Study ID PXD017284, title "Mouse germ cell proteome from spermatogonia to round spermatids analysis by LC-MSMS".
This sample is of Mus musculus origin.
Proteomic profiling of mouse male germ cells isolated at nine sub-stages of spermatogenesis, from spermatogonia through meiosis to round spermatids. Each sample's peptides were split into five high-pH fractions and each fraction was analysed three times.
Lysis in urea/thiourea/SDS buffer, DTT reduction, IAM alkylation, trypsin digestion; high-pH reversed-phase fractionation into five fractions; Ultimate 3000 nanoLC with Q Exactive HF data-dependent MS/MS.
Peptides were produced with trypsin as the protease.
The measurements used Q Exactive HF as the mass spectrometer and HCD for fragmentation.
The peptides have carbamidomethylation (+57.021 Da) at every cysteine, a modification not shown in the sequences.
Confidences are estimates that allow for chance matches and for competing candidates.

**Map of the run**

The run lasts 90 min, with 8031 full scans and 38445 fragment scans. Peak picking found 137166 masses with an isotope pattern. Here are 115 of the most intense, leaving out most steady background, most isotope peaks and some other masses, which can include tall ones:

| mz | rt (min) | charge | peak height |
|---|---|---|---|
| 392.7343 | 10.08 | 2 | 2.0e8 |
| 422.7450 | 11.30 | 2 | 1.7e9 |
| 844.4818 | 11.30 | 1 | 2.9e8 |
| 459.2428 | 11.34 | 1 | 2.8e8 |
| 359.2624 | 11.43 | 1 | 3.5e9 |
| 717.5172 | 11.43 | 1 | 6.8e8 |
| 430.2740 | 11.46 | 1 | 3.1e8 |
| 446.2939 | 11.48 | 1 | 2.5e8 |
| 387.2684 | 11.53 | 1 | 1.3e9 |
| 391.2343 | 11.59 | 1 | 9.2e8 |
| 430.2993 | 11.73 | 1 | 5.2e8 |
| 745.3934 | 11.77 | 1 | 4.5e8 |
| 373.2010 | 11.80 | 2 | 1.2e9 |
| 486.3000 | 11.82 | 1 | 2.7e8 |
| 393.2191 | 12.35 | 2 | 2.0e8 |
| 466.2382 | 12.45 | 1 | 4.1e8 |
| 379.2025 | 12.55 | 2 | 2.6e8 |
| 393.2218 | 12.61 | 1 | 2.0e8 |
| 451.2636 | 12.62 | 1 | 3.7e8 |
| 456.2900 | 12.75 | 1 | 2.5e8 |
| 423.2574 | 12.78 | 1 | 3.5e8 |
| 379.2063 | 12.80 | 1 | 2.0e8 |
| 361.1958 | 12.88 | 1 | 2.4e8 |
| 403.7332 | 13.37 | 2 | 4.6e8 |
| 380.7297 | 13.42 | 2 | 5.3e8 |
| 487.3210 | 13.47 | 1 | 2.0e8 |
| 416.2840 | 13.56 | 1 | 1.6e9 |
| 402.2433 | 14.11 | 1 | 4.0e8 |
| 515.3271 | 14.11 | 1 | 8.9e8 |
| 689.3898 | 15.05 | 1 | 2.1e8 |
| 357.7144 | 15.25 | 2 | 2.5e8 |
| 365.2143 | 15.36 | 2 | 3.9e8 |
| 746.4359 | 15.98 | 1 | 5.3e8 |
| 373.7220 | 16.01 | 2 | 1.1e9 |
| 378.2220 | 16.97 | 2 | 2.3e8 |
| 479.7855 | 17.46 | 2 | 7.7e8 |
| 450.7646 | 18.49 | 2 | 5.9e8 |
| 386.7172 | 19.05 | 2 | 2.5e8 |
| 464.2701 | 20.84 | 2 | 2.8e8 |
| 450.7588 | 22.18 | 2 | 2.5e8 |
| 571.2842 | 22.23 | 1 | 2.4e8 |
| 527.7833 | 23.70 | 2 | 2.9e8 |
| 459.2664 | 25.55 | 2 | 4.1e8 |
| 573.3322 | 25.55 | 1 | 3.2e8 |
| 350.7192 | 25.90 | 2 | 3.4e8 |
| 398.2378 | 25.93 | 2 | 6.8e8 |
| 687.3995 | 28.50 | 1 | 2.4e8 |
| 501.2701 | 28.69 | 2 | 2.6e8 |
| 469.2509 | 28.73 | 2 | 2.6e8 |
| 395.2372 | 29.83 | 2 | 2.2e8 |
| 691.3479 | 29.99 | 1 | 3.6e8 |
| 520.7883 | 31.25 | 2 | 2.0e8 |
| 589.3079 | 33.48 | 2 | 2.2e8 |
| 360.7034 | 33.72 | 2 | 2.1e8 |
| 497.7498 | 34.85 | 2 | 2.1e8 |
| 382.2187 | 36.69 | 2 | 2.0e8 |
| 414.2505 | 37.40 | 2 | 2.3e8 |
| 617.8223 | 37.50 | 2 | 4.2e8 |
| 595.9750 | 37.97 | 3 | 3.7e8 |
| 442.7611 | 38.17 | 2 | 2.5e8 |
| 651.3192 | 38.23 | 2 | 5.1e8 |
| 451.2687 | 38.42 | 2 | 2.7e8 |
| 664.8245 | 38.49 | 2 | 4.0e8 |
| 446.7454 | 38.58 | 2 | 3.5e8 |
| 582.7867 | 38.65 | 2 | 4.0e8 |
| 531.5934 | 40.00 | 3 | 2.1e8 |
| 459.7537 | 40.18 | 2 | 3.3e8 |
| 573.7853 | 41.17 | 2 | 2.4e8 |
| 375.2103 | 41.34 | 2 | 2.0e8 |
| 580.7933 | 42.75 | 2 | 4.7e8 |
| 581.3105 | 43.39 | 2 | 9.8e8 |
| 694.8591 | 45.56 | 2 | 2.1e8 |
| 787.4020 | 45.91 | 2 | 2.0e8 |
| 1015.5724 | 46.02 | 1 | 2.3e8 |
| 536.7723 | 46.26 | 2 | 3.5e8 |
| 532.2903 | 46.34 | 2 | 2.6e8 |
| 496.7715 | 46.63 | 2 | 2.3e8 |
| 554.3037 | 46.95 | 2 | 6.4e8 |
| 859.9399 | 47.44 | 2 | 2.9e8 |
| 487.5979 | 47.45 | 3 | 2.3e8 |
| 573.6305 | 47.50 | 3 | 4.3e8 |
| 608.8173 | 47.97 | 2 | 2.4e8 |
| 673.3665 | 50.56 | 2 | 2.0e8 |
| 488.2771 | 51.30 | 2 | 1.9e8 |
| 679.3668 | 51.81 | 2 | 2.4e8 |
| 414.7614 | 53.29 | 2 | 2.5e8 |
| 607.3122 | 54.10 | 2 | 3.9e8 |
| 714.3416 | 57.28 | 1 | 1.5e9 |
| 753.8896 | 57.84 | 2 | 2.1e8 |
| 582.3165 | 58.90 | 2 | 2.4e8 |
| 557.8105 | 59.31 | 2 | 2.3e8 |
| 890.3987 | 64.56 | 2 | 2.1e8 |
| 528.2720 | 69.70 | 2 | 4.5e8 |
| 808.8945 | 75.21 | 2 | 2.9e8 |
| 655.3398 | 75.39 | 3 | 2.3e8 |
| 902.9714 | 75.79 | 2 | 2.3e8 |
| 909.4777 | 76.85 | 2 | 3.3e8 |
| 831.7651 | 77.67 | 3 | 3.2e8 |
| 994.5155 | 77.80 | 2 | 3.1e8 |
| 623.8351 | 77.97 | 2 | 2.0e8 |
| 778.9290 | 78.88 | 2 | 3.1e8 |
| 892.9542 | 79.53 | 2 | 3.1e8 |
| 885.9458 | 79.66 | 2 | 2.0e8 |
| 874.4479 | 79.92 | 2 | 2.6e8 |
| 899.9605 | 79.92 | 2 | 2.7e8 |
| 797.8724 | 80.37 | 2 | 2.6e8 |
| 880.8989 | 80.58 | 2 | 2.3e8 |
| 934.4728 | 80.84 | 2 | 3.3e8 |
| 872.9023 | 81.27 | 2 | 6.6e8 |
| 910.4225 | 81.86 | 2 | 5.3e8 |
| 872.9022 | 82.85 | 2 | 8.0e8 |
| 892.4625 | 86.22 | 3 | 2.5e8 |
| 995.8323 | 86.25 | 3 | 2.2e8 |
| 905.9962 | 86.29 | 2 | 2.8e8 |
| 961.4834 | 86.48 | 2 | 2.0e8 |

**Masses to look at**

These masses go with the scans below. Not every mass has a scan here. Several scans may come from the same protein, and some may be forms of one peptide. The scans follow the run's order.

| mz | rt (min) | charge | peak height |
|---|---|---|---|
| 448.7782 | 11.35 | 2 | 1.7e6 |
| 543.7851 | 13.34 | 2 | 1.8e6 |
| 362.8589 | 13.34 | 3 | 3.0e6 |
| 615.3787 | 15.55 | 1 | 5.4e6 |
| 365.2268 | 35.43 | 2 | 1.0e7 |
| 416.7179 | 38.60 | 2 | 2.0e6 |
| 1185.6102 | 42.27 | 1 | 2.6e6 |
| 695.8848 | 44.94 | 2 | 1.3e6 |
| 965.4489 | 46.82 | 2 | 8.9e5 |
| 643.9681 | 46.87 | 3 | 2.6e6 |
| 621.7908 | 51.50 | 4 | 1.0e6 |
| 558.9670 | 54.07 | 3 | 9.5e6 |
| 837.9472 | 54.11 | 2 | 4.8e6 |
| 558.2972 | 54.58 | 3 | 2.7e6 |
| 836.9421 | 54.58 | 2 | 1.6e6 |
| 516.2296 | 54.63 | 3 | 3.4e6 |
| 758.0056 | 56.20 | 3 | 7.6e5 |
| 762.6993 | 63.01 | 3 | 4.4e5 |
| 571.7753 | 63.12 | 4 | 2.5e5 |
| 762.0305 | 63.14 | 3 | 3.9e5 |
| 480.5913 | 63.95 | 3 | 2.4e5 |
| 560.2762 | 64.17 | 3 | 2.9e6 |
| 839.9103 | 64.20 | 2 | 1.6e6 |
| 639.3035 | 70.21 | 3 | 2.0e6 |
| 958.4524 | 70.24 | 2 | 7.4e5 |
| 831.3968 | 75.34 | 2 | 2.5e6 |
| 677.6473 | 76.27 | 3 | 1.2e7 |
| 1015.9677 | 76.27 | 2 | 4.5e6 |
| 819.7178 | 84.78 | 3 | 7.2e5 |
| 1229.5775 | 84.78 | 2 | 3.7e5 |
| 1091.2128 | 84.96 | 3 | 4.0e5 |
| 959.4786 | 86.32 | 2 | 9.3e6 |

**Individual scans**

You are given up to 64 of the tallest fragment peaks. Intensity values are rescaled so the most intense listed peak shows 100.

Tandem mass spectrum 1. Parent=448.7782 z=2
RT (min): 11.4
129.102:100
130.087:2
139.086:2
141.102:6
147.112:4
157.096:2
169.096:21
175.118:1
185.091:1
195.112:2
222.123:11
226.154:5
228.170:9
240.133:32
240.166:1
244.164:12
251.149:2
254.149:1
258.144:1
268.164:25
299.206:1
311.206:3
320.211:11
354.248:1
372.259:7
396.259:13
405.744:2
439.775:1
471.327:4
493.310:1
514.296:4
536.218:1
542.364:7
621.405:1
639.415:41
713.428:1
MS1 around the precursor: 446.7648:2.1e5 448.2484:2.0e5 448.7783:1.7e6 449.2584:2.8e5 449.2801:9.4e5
Sequence: EKPAVKPK
Estimated probability: 0.99
Protein: KRR1 small subunit processome component homolog (Krr1, Q8BGA5)
Ion assignments: 129.102 y1-H2O, 130.087 y1-NH3, 147.112 y1, 226.154 y2-H2O, 240.133 b2-H2O, 244.164 y2, 254.149 b5-H2O++, 258.144 b2, 268.164 internal-PAV, 299.206 internal-AVK, 320.211 y6++, 354.248 y3-H2O, 372.259 y3, 396.259 internal-KPAV, 439.775 parent-H2O++, 471.327 y4, 493.310 internal-PAVKP, 542.364 y5, 639.415 y6

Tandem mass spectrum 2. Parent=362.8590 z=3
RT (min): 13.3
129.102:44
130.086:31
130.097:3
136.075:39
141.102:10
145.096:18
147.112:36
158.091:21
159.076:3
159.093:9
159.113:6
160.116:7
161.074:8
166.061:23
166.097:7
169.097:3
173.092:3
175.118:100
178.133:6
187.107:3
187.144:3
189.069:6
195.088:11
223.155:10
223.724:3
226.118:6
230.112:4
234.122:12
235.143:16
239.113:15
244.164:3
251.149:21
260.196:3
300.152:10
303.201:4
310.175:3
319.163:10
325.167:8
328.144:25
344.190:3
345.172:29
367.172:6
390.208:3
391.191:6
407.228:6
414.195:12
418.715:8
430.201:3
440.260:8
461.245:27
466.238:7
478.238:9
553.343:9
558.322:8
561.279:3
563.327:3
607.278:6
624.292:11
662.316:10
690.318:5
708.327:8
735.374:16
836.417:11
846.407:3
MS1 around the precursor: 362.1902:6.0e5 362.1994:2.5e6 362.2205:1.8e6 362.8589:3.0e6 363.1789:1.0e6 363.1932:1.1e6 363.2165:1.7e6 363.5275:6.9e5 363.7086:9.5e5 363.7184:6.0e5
Sequence: IHTGDRPYK
Estimated probability: 0.99
Protein: Zinc finger protein 384 (Zfp384, Q3U1E7)
Ion assignments: 129.102 y1-H2O, 130.086 y1-NH3, 136.075 immonium Y, 147.112 y1, 223.155 a2, 251.149 b2, 310.175 y2, 325.167 y8+++, 407.228 y3, 418.715 y7++, 430.201 internal-TGDR, 478.238 y8-H2O++, 563.327 y4, 735.374 y6, 836.417 y7

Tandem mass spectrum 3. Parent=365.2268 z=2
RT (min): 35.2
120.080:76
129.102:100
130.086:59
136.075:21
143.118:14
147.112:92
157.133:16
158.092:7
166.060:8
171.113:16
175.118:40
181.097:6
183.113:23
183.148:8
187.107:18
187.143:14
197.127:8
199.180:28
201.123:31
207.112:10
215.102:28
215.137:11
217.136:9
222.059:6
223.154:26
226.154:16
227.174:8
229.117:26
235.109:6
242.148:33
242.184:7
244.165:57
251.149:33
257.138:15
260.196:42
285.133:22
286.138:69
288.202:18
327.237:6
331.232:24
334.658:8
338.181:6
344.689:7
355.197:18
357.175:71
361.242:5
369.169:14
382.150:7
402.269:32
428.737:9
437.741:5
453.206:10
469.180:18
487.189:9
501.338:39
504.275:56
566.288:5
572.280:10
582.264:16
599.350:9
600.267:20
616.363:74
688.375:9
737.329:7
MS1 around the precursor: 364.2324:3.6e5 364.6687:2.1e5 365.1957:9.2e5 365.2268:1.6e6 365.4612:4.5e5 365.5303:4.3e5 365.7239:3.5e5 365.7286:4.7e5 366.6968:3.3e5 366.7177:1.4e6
Sequence: IDVAAIK
Estimated probability: 0.99
Protein: KRR1 small subunit processome component homolog (Krr1, Q8BGA5)
Ion assignments: 129.102 y1-H2O, 130.086 y1-NH3, 147.112 y1, 201.123 a2, 229.117 b2, 242.148 internal-VAA, 242.184 y2-H2O, 260.196 y2, 286.138 internal-DVA, 331.232 y3, 357.175 internal-DVAA, 402.269 y4, 501.338 y5, 616.363 y6

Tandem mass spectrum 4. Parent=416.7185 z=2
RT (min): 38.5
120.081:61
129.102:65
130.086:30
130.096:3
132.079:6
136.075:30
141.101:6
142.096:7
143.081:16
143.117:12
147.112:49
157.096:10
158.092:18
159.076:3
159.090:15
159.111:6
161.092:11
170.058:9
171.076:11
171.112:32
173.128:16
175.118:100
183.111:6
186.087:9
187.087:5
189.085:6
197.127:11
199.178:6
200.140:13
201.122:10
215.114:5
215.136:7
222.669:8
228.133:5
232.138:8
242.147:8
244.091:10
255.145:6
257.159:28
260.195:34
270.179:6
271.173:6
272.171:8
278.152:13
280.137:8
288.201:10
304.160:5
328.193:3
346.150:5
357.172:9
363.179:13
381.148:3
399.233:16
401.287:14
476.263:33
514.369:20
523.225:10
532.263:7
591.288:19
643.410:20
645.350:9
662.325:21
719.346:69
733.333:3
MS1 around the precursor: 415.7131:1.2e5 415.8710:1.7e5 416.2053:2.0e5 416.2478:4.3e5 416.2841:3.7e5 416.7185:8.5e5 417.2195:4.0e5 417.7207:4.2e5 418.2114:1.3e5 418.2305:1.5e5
Sequence: LGADLMGR
Estimated probability: 0.99
Protein: Adhesion G protein-coupled receptor L2 (Adgrl2, Q8JZZ7)
Ion assignments: 143.117 a2, 158.092 y1-NH3, 171.112 b2, 175.118 y1, 215.114 y2-NH3, 232.138 y2, 242.147 b3, 244.091 internal-GAD, 346.150 y3-NH3, 357.172 b4, 363.179 y3, 476.263 y4, 591.288 y5, 662.325 y6, 719.346 y7

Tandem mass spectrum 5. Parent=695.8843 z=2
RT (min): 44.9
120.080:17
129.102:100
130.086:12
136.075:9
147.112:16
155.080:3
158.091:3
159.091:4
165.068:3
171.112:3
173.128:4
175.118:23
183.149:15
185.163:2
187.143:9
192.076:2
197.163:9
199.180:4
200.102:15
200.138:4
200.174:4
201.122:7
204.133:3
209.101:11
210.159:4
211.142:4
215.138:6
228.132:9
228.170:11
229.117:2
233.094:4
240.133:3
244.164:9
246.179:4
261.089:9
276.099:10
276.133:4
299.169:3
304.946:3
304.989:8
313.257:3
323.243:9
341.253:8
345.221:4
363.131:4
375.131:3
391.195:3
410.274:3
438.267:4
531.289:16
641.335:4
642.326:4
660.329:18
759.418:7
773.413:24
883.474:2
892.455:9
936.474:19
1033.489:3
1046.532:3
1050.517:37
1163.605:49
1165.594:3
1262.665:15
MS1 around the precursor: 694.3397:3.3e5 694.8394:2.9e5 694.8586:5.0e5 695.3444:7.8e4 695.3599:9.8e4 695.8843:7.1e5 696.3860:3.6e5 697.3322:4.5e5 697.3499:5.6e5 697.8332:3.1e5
Sequence: KVINYLEGEAVR
Estimated probability: 0.99
Protein: PMS1 homolog 1, mismatch repair system component (Pms1, Q8K119)
Ion assignments: 136.075 immonium Y, 158.091 y1-NH3, 171.112 internal-AV, 175.118 y1, 200.138 internal-IN-CO, 200.174 a2, 210.159 b2-H2O, 211.142 b2-NH3, 228.132 internal-IN, 228.170 b2, 313.257 a3, 323.243 b3-H2O, 341.253 b3, 345.221 y3, 391.195 internal-INY, 438.267 b4-NH3, 531.289 y5, 660.329 y6, 773.413 y7, 936.474 y8, 1033.489 y9-NH3, 1050.517 y9, 1163.605 y10, 1262.665 y11

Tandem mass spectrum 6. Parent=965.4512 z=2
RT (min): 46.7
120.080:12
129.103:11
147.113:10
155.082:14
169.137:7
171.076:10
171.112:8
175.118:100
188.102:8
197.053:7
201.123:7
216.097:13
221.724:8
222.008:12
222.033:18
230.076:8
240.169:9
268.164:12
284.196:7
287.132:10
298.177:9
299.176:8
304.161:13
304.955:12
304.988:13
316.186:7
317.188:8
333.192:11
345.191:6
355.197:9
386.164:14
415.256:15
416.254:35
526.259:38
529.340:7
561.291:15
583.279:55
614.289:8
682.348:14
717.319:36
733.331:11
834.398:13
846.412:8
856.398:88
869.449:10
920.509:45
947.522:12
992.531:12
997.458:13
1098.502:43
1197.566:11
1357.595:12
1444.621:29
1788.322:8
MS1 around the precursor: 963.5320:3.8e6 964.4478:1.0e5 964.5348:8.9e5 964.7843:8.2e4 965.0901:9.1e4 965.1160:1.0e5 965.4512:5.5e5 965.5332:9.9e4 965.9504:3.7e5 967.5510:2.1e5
Sequence: FAPGLSCVTYTGDKEER
Estimated probability: 0.99
Protein: Chromodomain-helicase-DNA-binding protein 1-like (Chd1l, Q9CXF7)
Ion assignments: 120.080 immonium F, 175.118 y1, 268.164 internal-PGL, 287.132 y2-NH3, 304.161 y2, 355.197 internal-PGLS, 561.291 y4, 733.331 b7, 834.398 y7, 856.398 y15++, 997.458 y8, 1098.502 y9, 1197.566 b11, 1357.595 y11, 1444.621 y12

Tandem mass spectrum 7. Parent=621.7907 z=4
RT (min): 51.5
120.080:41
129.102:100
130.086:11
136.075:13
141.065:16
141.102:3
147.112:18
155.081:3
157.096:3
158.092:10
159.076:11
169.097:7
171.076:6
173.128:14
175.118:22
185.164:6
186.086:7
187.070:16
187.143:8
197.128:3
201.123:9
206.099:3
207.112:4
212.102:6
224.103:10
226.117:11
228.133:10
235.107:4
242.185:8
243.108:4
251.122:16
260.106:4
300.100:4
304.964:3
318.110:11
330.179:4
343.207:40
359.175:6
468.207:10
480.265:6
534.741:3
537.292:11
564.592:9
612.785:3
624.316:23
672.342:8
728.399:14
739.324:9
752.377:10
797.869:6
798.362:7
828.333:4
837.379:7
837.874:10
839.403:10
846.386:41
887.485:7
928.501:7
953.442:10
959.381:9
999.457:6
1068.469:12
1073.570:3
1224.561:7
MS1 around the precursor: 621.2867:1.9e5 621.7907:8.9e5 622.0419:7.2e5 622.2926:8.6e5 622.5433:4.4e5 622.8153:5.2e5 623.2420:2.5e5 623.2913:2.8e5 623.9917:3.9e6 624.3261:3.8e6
Sequence: ADMFSLKPPGTDGVDNSQSGHPAR
Estimated probability: 0.99
Protein: Threonine--tRNA ligase, mitochondrial (Tars2, Q3UQ84)
Ion assignments: 120.080 immonium F, 129.102 internal-GV-CO, 141.102 internal-PA-CO, 155.081 internal-PG, 157.096 internal-GV, 158.092 y1-NH3, 159.076 a2, 169.097 internal-PA, 173.128 internal-SL-CO, 175.118 y1, 187.070 b2, 201.123 internal-SL, 207.112 internal-FS-CO, 235.107 internal-FS, 242.185 internal-LK, 300.100 b3-H2O, 318.110 b3, 343.207 y3, 468.207 internal-PPGTD, 480.265 y4, 534.741 y10++, 537.292 y5, 564.592 y17+++, 612.785 y12++, 624.316 y6, 752.377 y7, 797.869 y16++, 837.379 y17-H2O++, 837.874 y17-NH3++, 839.403 y8, 846.386 y17++, 953.442 y9, 1068.469 y10, 1224.561 y12

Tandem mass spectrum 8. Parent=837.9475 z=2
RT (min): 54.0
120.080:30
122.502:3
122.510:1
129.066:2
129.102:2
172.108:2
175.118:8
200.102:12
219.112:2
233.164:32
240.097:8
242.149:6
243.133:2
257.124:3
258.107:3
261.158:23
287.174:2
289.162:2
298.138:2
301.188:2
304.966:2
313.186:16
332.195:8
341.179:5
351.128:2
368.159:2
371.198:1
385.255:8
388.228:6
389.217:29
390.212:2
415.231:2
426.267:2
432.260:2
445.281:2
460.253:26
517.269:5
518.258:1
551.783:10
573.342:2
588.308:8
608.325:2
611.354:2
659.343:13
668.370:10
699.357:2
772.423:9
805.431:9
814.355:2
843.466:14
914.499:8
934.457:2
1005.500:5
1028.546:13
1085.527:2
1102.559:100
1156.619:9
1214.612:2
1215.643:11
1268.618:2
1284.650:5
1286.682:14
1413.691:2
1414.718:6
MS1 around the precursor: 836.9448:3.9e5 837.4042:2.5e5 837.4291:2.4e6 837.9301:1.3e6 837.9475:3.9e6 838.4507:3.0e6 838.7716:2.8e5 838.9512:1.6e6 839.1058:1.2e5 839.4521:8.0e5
Sequence: FLQALPAEHGPEPLR
Estimated probability: 0.99
Protein: Chromodomain-helicase-DNA-binding protein 1-like (Chd1l, Q9CXF7)
Ion assignments: 120.080 immonium F, 172.108 internal-QA-CO, 175.118 y1, 200.102 internal-QA, 233.164 a2, 242.149 internal-LQ, 261.158 b2, 298.138 internal-PAE, 313.186 internal-LQA, 385.255 y3, 389.217 b3, 426.267 internal-LQAL, 432.260 a4, 460.253 b4, 551.783 y10++, 573.342 b5, 608.325 y11++, 611.354 y5, 668.370 y6, 699.357 y13-NH3++, 805.431 y7, 1005.500 y9, 1085.527 y10-NH3, 1102.559 y10, 1215.643 y11, 1286.682 y12

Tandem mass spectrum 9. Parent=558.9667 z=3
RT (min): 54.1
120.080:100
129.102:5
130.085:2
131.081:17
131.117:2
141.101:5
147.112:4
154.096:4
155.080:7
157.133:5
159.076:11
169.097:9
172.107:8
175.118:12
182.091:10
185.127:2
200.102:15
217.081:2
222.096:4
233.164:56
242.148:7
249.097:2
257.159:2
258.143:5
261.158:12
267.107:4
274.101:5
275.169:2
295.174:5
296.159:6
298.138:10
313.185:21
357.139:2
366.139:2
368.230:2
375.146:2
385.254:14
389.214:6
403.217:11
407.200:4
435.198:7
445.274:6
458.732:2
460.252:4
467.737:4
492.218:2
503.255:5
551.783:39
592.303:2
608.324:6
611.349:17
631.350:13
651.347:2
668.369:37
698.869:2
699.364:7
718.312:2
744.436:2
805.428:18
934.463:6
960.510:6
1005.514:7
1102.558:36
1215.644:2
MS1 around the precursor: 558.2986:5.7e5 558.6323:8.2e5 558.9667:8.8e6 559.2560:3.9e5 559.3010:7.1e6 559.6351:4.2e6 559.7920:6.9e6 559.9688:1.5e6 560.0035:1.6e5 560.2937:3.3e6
Same neutral mass as scan 8, in a different charge state and at about the same time. Recurring here: that scan's y5, y6, y7, y9, y10, y10++, y11 and y11++.
Sequence: FLQALPAEHGPEPLR
Estimated probability: 0.99
Protein: Chromodomain-helicase-DNA-binding protein 1-like (Chd1l, Q9CXF7)
Ion assignments: 120.080 immonium F, 141.101 internal-PA-CO, 155.080 internal-GP, 157.133 internal-AL-CO, 169.097 internal-PA, 172.107 internal-QA-CO, 175.118 y1, 185.127 internal-AL, 200.102 internal-QA, 233.164 a2, 242.148 internal-LQ, 249.097 internal-EH-H2O, 261.158 b2, 267.107 internal-EH, 298.138 internal-PAE, 313.185 internal-LQA, 368.230 y3-NH3, 385.254 y3, 389.214 b3, 403.217 y7++, 435.198 internal-PAEH, 458.732 y8-H2O++, 460.252 b4, 467.737 y8++, 492.218 internal-PAEHG, 503.255 y9++, 551.783 y10++, 608.324 y11++, 611.349 y5, 651.347 y6-NH3, 668.369 y6, 698.869 y13-H2O++, 699.364 y13-NH3++, 805.428 y7, 934.463 y8, 1005.514 y9, 1102.558 y10, 1215.644 y11
Apparently also in the isolation window: SADTLWGIQK, charge 2, m/z 559.79; its peaks: 147.112 y1, 159.076 b2, 274.101 b3, 275.169 y2, 445.274 y4, 631.350 y5, 744.436 y6, 960.510 y8

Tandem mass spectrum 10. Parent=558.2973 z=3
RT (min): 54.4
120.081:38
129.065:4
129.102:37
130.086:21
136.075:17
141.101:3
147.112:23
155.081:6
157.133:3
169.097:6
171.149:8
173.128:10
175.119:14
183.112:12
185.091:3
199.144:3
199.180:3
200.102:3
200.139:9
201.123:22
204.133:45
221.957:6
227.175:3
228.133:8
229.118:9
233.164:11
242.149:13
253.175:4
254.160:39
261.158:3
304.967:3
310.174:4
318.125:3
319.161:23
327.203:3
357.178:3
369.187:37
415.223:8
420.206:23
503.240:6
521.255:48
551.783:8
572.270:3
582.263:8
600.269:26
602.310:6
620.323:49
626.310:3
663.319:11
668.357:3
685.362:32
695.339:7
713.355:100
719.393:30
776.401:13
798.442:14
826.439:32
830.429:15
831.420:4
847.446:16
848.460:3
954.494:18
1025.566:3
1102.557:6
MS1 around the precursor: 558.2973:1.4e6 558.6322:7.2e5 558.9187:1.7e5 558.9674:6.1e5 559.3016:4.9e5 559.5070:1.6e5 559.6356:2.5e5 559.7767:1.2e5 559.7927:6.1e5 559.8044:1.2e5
Sequence: RPN(deam)SGSLIQVVTTDGK
Estimated probability: 0.98
Protein: Dihydropteridine reductase (Qdpr, Q8BVI4)
Ion assignments: 129.102 y1-H2O, 130.086 y1-NH3, 147.112 y1, 171.149 internal-VV-CO, 173.128 internal-SL-CO, 183.112 internal-SL-H2O, 199.144 internal-VV, 199.180 internal-LI-CO, 200.139 internal-QV-CO, 201.123 internal-SL, 204.133 y2, 227.175 internal-LI, 228.133 internal-QV, 242.149 internal-IQ, 254.160 b2, 319.161 y3, 327.203 internal-QVV, 357.178 b7++, 369.187 b3, 415.223 y8-H2O++, 420.206 y4, 503.240 y5-H2O, 521.255 y5, 582.263 b6-H2O, 600.269 b6, 602.310 y6-H2O, 620.323 y6, 685.362 a7, 695.339 b7-H2O, 713.355 b7, 719.393 y7, 798.442 a8, 826.439 b8, 830.429 y8-NH3, 847.446 y8, 954.494 b9

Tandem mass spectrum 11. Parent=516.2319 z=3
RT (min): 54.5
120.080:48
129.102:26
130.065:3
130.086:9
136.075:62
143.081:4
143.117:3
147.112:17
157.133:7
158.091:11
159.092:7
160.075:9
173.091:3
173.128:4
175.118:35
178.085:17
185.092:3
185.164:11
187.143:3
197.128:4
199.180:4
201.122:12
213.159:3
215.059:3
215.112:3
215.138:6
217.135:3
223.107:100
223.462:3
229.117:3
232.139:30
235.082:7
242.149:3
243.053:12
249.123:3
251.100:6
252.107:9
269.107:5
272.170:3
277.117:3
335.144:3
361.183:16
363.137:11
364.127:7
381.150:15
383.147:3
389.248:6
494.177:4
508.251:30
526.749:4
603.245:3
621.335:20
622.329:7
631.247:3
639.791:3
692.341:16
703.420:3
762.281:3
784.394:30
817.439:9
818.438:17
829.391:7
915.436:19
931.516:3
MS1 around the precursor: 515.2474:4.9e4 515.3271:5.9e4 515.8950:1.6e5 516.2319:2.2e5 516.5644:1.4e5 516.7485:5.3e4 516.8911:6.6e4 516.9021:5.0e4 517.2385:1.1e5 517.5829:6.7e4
Sequence: SYENHMYLFEGR selected as M+1
Estimated probability: 0.99
Protein: Chromodomain-helicase-DNA-binding protein 1-like (Chd1l, Q9CXF7)
Ion assignments: 120.080 immonium F, 136.075 immonium Y, 158.091 y1-NH3, 175.118 y1, 215.112 y2-NH3, 223.107 a2, 232.139 y2, 249.123 internal-FE-CO, 251.100 b2, 252.107 internal-NH, 269.107 internal-HM, 277.117 internal-FE, 361.183 y3, 363.137 internal-ENH-H2O, 381.150 internal-ENH, 383.147 internal-NHM, 508.251 y4, 526.749 y8++, 621.335 y5, 631.247 b5, 639.791 y10-NH3++, 762.281 b6, 784.394 y6, 915.436 y7

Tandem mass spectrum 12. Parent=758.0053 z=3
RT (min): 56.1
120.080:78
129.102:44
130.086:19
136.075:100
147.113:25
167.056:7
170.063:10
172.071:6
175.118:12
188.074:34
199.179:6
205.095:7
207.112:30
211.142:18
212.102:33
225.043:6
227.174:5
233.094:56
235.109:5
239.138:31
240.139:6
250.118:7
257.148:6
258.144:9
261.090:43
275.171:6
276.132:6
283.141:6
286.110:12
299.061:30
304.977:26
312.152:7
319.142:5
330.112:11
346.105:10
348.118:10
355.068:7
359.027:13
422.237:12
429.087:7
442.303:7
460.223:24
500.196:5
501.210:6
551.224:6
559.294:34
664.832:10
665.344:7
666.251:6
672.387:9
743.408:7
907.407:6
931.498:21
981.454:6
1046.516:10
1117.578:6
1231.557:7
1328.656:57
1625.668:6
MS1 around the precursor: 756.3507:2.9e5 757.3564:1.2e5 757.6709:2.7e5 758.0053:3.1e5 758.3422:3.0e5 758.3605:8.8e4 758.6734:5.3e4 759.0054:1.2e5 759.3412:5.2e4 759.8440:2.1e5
Sequence: MESFGNNYPNADTSAIHFQK selected as M+1
Estimated probability: 0.98
Protein: PMS1 homolog 1, mismatch repair system component (Pms1, Q8K119)
Ion assignments: 120.080 immonium F, 129.102 y1-H2O, 130.086 y1-NH3, 136.075 immonium Y, 147.113 y1, 172.071 internal-GN, 205.095 internal-FG, 207.112 internal-SF-CO, 212.102 internal-PN, 233.094 a2, 235.109 internal-SF, 258.144 y2-NH3, 261.090 b2, 275.171 y2, 276.132 internal-FQ, 283.141 internal-PNA, 330.112 b3-H2O, 348.118 b3, 422.237 y3, 559.294 y4, 664.832 y12++, 666.251 b6, 672.387 y5, 743.408 y6, 931.498 y8, 1046.516 y9, 1117.578 y10, 1328.656 y12

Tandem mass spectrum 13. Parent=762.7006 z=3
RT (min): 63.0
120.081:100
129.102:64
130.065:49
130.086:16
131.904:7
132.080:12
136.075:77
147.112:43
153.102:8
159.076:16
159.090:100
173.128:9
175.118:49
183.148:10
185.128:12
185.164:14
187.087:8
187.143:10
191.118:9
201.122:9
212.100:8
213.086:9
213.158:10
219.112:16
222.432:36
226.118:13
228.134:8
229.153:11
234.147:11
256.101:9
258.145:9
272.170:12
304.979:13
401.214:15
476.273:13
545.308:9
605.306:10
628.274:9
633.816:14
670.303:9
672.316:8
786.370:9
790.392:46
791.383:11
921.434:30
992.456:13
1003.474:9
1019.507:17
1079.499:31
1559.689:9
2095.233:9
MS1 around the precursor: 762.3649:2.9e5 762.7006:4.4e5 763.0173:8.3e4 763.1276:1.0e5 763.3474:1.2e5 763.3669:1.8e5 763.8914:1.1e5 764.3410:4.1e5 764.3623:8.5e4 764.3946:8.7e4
Sequence: KDKAEAFASAWSAMGQETVEK selected as M+2
Estimated probability: 0.90
Protein: COMM domain-containing protein 10 (Commd10, Q8JZY2)
Ion assignments: 120.081 immonium F, 129.102 y1-H2O, 130.086 y1-NH3, 147.112 y1, 159.076 internal-AS, 159.090 immonium W, 173.128 internal-TV-CO, 191.118 internal-AF-CO, 201.122 internal-TV, 219.112 internal-AF, 226.118 b2-H2O, 258.145 y2-H2O, 476.273 y4, 605.306 y5, 790.392 y7, 921.434 y8, 992.456 y9, 1019.507 b10, 1079.499 y10

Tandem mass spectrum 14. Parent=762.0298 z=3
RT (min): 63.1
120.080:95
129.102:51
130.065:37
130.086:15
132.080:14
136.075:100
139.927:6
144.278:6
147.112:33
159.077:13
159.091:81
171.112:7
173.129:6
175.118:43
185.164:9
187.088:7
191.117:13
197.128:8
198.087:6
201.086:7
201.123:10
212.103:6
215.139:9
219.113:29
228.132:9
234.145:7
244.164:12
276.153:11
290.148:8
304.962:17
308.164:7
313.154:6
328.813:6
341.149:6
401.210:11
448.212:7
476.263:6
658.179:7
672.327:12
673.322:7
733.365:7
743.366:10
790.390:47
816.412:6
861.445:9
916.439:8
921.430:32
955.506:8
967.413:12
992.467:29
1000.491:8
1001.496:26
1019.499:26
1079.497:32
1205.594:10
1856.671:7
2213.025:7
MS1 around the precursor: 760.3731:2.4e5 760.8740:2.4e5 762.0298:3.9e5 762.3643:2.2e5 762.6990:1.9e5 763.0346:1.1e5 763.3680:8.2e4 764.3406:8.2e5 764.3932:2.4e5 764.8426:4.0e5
Sequence: KDKAEAFASAWSAMGQETVEK
Estimated probability: 0.99
Protein: COMM domain-containing protein 10 (Commd10, Q8JZY2)
Ion assignments: 120.080 immonium F, 129.102 y1-H2O, 130.065 y2-NH3++, 130.086 y1-NH3, 147.112 y1, 159.077 internal-AS, 159.091 immonium W, 173.129 internal-TV-CO, 191.117 internal-AF-CO, 201.086 internal-AE, 201.123 internal-TV, 219.113 internal-AF, 276.153 y2, 290.148 internal-AFA, 476.263 y4, 673.322 b13-H2O++, 733.365 y6, 790.390 y7, 861.445 b8, 921.430 y8, 992.467 y9, 1001.496 b10-H2O, 1019.499 b10, 1079.497 y10, 1205.594 b11

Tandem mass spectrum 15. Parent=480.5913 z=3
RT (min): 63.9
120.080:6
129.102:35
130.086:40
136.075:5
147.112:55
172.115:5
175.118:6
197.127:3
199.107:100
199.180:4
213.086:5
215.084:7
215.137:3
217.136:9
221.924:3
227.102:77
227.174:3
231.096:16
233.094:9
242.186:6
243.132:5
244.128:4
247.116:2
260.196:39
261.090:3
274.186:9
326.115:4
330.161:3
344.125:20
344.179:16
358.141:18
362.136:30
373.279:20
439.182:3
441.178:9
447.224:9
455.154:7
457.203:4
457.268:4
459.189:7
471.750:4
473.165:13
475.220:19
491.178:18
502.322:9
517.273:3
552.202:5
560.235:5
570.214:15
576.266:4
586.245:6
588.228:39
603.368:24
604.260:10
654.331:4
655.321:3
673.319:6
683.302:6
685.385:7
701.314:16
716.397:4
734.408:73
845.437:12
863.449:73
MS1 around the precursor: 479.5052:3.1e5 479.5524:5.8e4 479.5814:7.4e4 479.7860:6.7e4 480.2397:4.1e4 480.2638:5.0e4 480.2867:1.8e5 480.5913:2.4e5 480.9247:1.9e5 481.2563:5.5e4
Sequence: MIISELVHN(deam)NLR
Estimated probability: 0.15
Runners-up: EIGLQMHEELLK, probability 0.15; other, probability 0.70
Protein: Adhesion G protein-coupled receptor L2 (Adgrl2, Q8JZZ7) (or a close relative), if the peptide is right
Ion assignments for the leading candidate: 175.118 y1, 217.136 a2, 517.273 y4, 654.331 y5

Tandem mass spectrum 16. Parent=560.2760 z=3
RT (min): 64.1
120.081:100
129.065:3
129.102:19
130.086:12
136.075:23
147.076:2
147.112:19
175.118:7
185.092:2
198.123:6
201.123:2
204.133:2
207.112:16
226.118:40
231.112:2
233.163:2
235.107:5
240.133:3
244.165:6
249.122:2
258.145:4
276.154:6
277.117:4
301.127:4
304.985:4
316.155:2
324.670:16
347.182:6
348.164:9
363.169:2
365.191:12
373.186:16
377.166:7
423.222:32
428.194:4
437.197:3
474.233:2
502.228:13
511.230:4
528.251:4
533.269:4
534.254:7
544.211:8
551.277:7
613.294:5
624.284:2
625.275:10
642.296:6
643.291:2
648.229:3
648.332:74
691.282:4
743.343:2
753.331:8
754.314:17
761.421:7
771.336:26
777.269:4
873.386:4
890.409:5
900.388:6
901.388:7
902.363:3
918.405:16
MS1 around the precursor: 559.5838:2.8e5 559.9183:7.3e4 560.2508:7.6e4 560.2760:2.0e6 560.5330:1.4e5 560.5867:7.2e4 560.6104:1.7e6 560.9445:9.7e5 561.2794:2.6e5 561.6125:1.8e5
Sequence: QVHYNEFIPQFEK
Estimated probability: 0.99
Protein: Tubulin--tyrosine ligase-like protein 12 (Ttll12, Q3UDE2)
Ion assignments: 120.081 immonium F, 129.102 y1-H2O, 130.086 y1-NH3, 136.075 immonium Y, 147.112 y1, 198.123 internal-PQ-CO, 226.118 internal-PQ, 249.122 internal-EF-CO, 258.145 y2-H2O, 276.154 y2, 277.117 internal-EF, 301.127 internal-HY, 316.155 y5-NH3++, 324.670 y5++, 347.182 b3-H2O, 348.164 b3-NH3, 365.191 b3, 373.186 internal-PQF, 377.166 b6-H2O++, 423.222 y3, 502.228 internal-PQFE, 511.230 b4-NH3, 528.251 b4, 533.269 y4-H2O, 534.254 y4-NH3, 544.211 internal-HYNE, 551.277 y4, 624.284 b5-H2O, 625.275 b5-NH3, 642.296 b5, 648.332 y5, 743.343 a6, 753.331 b6-H2O, 754.314 b6-NH3, 761.421 y6, 771.336 b6, 890.409 a7, 900.388 b7-H2O, 901.388 b7-NH3, 918.405 b7

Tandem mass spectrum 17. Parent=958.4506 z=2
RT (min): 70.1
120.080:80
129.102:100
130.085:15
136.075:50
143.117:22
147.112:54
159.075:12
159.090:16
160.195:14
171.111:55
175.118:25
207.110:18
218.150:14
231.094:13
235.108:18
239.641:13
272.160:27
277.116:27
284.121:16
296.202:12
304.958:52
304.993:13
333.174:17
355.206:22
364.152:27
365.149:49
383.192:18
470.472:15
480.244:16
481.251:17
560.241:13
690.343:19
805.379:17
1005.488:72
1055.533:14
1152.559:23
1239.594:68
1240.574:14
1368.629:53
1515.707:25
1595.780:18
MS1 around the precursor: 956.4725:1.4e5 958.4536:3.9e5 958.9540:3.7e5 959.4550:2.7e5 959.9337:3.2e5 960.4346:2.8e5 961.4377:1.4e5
Sequence: VATEFESFSLDSTFHAK
Estimated probability: 0.99
Protein: Caspase-3 (Casp3, P70677)
Ion assignments: 120.080 immonium F, 129.102 y1-H2O, 130.085 y1-NH3, 143.117 a2, 147.112 y1, 171.111 b2, 207.110 internal-SF-CO, 218.150 y2, 231.094 internal-TE, 235.108 internal-SF, 272.160 b3, 277.116 internal-EF, 355.206 y3, 383.192 b4-H2O, 690.343 y6, 805.379 y7, 1005.488 y9, 1152.559 y10, 1239.594 y11, 1368.629 y12, 1515.707 y13

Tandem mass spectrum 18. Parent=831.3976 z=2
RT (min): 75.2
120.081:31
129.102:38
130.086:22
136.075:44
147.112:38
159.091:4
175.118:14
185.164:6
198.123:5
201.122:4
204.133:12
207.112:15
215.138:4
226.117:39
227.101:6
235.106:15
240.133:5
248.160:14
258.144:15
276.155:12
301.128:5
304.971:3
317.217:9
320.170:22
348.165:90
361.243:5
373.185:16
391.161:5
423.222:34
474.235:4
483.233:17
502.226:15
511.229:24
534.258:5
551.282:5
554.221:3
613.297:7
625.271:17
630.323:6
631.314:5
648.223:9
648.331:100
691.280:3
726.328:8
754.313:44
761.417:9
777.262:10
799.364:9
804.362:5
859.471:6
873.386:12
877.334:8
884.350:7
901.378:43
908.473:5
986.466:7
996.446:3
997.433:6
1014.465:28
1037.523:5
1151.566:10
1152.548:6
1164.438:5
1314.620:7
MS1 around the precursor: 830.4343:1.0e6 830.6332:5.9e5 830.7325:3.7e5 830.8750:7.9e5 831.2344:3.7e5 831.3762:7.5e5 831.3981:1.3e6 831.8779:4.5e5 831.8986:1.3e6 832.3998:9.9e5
Against scan 16, the neutral mass is about 17.03 Da lighter. The peaks in common include that scan's y1, y2, y3, y4, y5 and y6. Moved by the same mass: that scan's b3 to 348.165, b4 to 511.229, b5 to 625.271, b6 to 754.313, b7 to 901.378.
Sequence: (pyro)-QVHYNEFIPQFEK
Estimated probability: 0.99
Protein: Tubulin--tyrosine ligase-like protein 12 (Ttll12, Q3UDE2)
Ion assignments: 120.081 immonium F, 129.102 y1-H2O, 130.086 y1-NH3, 136.075 immonium Y, 147.112 y1, 198.123 internal-PQ-CO, 226.117 internal-PQ, 258.144 y2-H2O, 276.155 y2, 301.128 internal-HY, 320.170 a3, 348.165 b3, 373.185 internal-PQF, 391.161 internal-NEF, 423.222 y3, 483.233 a4, 502.226 internal-PQFE, 511.229 b4, 534.258 y4-NH3, 551.282 y4, 554.221 internal-YNEF, 625.271 b5, 630.323 y5-H2O, 648.331 y5, 754.313 b6, 761.417 y6, 873.386 a7, 884.350 b7-NH3, 901.378 b7, 908.473 y7, 986.466 a8, 996.446 b8-H2O, 997.433 b8-NH3, 1014.465 b8, 1037.523 y8, 1151.566 y9, 1314.620 y10

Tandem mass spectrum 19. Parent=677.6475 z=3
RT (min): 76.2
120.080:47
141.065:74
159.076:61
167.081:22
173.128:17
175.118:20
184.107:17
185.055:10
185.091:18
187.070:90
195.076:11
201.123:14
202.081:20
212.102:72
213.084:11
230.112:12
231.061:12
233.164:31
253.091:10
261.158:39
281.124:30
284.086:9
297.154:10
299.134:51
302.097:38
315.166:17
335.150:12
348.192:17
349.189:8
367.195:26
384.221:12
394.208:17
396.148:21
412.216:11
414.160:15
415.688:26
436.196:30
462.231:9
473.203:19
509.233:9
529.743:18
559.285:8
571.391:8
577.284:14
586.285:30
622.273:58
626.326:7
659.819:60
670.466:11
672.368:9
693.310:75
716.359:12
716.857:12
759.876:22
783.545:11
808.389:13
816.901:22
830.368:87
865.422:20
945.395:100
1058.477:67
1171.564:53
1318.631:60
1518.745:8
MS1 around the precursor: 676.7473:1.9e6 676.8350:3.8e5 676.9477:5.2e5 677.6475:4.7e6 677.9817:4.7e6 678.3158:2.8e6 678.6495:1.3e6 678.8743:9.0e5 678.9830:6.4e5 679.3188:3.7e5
Sequence: ADDPNSIFLIDHAWTCR
Estimated probability: 0.99
Protein: Tubulin--tyrosine ligase-like protein 12 (Ttll12, Q3UDE2)
Ion assignments: 120.080 immonium F, 159.076 a2, 173.128 internal-SI-CO, 175.118 y1, 184.107 internal-PN-CO, 185.091 internal-DP-CO, 187.070 b2, 201.123 internal-SI, 202.081 internal-NS, 212.102 internal-PN, 213.084 internal-DP, 231.061 internal-DD, 233.164 internal-IF-CO, 253.091 internal-DH, 261.158 internal-IF, 281.124 internal-PNS-H2O, 284.086 b3-H2O, 297.154 internal-NSI-H2O, 299.134 internal-PNS, 302.097 b3, 315.166 internal-NSI, 335.150 y2, 348.192 internal-SIF, 412.216 internal-PNSI, 414.160 internal-DPNS, 415.688 y6++, 436.196 y3, 462.231 internal-NSIF, 473.203 y7++, 529.743 y8++, 559.285 internal-PNSIF, 577.284 y9-H2O++, 586.285 y9++, 622.273 y4, 659.819 y10++, 672.368 internal-PNSIFL, 693.310 y5, 716.359 y11++, 716.857 y11++ isotope, 759.876 y12++, 808.389 y13-NH3++, 816.901 y13++, 830.368 y6, 865.422 y14++, 945.395 y7, 1058.477 y8, 1171.564 y9, 1318.631 y10, 1518.745 y12

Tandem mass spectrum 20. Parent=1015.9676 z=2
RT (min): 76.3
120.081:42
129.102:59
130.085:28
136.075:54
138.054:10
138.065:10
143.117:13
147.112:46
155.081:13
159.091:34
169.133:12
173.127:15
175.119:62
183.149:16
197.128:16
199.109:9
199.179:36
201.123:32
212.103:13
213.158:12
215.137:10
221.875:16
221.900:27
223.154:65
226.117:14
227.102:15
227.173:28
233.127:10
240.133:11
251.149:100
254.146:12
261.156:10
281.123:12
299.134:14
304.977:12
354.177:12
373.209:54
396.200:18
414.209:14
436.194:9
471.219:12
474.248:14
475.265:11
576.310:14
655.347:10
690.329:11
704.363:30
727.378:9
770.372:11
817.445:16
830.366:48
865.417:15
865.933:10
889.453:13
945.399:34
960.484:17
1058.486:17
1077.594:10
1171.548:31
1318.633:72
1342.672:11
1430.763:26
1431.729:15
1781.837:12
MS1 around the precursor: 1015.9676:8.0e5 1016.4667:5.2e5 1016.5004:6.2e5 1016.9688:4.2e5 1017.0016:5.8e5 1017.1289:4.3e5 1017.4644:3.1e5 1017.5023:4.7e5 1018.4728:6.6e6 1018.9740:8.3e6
Same neutral mass as scan 19, in a different charge state and at about the same time. The peaks in common include scan 19's y1, y3, y6, y7, y8, y9, y10 and y14++.
Sequence: ADDPNSIFLIDHAWTCR
Estimated probability: 0.99
Protein: Tubulin--tyrosine ligase-like protein 12 (Ttll12, Q3UDE2)
Ion assignments: 120.081 immonium F, 159.091 immonium W, 175.119 y1, 281.123 internal-PNS-H2O, 299.134 internal-PNS, 436.194 y3, 830.366 y6, 865.417 y14++, 945.399 y7, 1058.486 y8, 1171.548 y9, 1318.633 y10, 1431.729 y11

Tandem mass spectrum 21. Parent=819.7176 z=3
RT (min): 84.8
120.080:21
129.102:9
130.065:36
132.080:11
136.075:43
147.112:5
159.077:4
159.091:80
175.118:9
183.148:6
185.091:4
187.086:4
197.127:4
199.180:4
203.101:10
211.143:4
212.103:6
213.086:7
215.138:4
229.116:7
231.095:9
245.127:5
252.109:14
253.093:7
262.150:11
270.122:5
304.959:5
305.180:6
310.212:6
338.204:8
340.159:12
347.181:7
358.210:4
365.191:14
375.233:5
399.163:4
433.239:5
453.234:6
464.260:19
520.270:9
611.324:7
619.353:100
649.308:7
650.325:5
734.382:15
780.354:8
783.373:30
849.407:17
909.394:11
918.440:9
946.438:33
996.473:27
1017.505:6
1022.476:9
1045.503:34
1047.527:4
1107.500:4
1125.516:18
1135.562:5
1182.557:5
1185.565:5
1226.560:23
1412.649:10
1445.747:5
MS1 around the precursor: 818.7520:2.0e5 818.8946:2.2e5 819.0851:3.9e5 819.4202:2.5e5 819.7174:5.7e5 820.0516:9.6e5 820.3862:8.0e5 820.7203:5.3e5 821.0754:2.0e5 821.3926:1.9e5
Sequence: HNIVFGDYVWTEFDDPFLSR
Estimated probability: 0.99
Protein: Pachytene checkpoint protein 2 homolog (Trip13, Q3UA06)
Ion assignments: 120.080 immonium F, 136.075 immonium Y, 159.091 immonium W, 175.118 y1, 185.091 internal-DP-CO, 203.101 internal-TE-CO, 213.086 internal-DP, 231.095 internal-TE, 245.127 internal-PF, 252.109 b2, 262.150 y2, 347.181 b3-H2O, 358.210 y3-NH3, 365.191 b3, 375.233 y3, 464.260 b4, 611.324 b5, 619.353 y5, 734.382 y6, 783.373 b7, 849.407 y7, 918.440 a8, 946.438 b8, 996.473 y8, 1017.505 a9, 1045.503 b9, 1107.500 y9-H2O, 1125.516 y9, 1226.560 y10, 1412.649 y11

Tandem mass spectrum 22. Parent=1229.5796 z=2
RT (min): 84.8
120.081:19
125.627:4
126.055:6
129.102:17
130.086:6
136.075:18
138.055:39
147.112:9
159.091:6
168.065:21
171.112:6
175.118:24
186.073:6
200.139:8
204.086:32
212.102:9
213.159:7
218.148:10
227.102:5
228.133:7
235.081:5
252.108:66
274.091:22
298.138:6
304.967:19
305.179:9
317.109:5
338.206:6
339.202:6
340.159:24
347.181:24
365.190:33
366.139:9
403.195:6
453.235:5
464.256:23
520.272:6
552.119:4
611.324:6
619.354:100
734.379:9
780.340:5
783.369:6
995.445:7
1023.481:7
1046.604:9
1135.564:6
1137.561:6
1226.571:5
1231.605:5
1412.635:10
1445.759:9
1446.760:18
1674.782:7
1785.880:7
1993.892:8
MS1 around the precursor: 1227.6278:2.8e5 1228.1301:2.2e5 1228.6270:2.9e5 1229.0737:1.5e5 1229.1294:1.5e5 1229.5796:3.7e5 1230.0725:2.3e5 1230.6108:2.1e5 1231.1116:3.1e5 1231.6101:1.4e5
Sequence: HNIVFGDYVWTEFDDPFLSR selected as M+1
Estimated probability: 0.99
Protein: Pachytene checkpoint protein 2 homolog (Trip13, Q3UA06)
Ion assignments: 120.081 immonium F, 136.075 immonium Y, 159.091 immonium W, 175.118 y1, 200.139 internal-NI-CO, 213.159 internal-IV, 228.133 internal-NI, 235.081 b2-NH3, 252.108 b2, 347.181 b3-H2O, 365.190 b3, 464.256 b4, 611.324 b5, 619.354 y5, 734.379 y6, 783.369 b7, 1226.571 y10, 1231.605 b10, 1412.635 y11, 1674.782 y13, 1993.892 y16

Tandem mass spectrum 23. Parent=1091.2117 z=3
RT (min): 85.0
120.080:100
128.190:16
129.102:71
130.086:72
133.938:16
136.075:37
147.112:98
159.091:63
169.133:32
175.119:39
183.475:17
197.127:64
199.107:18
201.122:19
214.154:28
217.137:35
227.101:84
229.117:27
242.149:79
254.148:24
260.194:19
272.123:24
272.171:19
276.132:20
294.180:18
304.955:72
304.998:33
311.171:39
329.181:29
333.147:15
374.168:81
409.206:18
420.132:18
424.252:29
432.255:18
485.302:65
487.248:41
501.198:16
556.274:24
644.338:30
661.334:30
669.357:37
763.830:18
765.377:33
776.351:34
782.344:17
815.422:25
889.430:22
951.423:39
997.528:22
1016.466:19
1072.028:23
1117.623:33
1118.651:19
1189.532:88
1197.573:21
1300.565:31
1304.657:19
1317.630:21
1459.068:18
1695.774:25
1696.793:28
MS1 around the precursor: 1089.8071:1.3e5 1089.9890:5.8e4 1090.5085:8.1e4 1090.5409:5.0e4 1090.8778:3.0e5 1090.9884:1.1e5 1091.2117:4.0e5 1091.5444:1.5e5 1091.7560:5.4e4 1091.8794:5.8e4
Sequence: QLSLPEFISLPVGTVENQQGQDIDDNWVK selected as M+2
Estimated probability: 0.90
Protein: 45 kDa calcium-binding protein (Sdf4, Q61112)
Ion assignments: 120.080 immonium F, 129.102 y1-H2O, 130.086 y1-NH3, 147.112 y1, 159.091 immonium W, 214.154 a2, 242.149 b2, 254.148 internal-PVG, 311.171 b3-H2O, 329.181 b3, 374.168 internal-PEF, 424.252 b4-H2O, 432.255 y3, 487.248 internal-LPEF, 661.334 y5, 776.351 y6, 815.422 b7, 889.430 y7, 997.528 b9-H2O, 1189.532 y10, 1300.565 y11-NH3

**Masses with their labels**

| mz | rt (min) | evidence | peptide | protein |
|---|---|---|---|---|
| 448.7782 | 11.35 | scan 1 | EKPAVKPK | Krr1 |
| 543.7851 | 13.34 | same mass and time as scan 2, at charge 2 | IHTGDRPYK | Zfp384 |
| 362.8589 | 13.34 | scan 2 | IHTGDRPYK | Zfp384 |
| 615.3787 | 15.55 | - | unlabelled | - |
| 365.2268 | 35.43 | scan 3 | IDVAAIK | Krr1 |
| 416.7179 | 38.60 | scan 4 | LGADLMGR | Adgrl2 |
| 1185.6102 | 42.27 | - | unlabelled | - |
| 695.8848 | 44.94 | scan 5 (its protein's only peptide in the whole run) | KVINYLEGEAVR | Pms1 (rests on one peptide) |
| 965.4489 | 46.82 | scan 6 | FAPGLSCVTYTGDKEER | Chd1l |
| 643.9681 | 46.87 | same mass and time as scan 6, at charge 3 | FAPGLSCVTYTGDKEER | Chd1l |
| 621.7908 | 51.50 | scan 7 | ADMFSLKPPGTDGVDNSQSGHPAR | Tars2 |
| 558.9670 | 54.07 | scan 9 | FLQALPAEHGPEPLR | Chd1l |
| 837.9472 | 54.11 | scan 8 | FLQALPAEHGPEPLR | Chd1l |
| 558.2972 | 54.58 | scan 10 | RPN(deam)SGSLIQVVTTDGK | Qdpr |
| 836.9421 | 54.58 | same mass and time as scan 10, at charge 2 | RPN(deam)SGSLIQVVTTDGK | Qdpr |
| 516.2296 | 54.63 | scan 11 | SYENHMYLFEGR selected as M+1 | Chd1l |
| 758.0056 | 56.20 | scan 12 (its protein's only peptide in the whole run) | MESFGNNYPNADTSAIHFQK selected as M+1 | Pms1 (rests on one peptide) |
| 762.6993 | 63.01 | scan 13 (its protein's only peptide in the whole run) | KDKAEAFASAWSAMGQETVEK selected as M+2 | Commd10 (rests on one peptide) |
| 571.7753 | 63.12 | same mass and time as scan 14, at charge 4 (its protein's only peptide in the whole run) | KDKAEAFASAWSAMGQETVEK | Commd10 (rests on one peptide) |
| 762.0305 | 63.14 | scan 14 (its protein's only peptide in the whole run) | KDKAEAFASAWSAMGQETVEK | Commd10 (rests on one peptide) |
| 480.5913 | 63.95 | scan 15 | MIISELVHN(deam)NLR (only a guess) | Adgrl2 (or a close relative), if the peptide is right |
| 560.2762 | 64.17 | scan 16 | QVHYNEFIPQFEK | Ttll12 |
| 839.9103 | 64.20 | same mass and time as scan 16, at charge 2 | QVHYNEFIPQFEK | Ttll12 |
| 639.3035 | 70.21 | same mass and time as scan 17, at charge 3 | VATEFESFSLDSTFHAK | Casp3 |
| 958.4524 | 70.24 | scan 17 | VATEFESFSLDSTFHAK | Casp3 |
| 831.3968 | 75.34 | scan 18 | (pyro)-QVHYNEFIPQFEK | Ttll12 |
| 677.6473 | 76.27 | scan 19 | ADDPNSIFLIDHAWTCR | Ttll12 |
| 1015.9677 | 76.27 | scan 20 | ADDPNSIFLIDHAWTCR | Ttll12 |
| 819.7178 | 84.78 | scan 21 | HNIVFGDYVWTEFDDPFLSR | Trip13 |
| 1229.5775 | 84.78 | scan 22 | HNIVFGDYVWTEFDDPFLSR selected as M+1 | Trip13 |
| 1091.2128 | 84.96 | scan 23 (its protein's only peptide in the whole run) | QLSLPEFISLPVGTVENQQGQDIDDNWVK selected as M+2 | Sdf4 (rests on one peptide) |
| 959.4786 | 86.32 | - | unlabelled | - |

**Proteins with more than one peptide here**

- Scans 1 and 3: 2 peptides of KRR1 small subunit processome component homolog (Krr1, Q8BGA5). These scans cover residues 325-332 and 340-346 of its 380 residues.
- Scans 5 and 12: 2 peptides of PMS1 homolog 1, mismatch repair system component (Pms1, Q8K119). These scans cover residues 373-392 and 857-868 of its 917 residues.
- Scans 6, 8, 9 and 11: 3 peptides of Chromodomain-helicase-DNA-binding protein 1-like (Chd1l, Q9CXF7). These scans cover residues 8-22, 111-127 and 572-583 of its 900 residues.
- Scans 16, 18, 19 and 20: 2 peptides of Tubulin--tyrosine ligase-like protein 12 (Ttll12, Q3UDE2). These scans cover residues 106-122 and 520-532 of its 639 residues.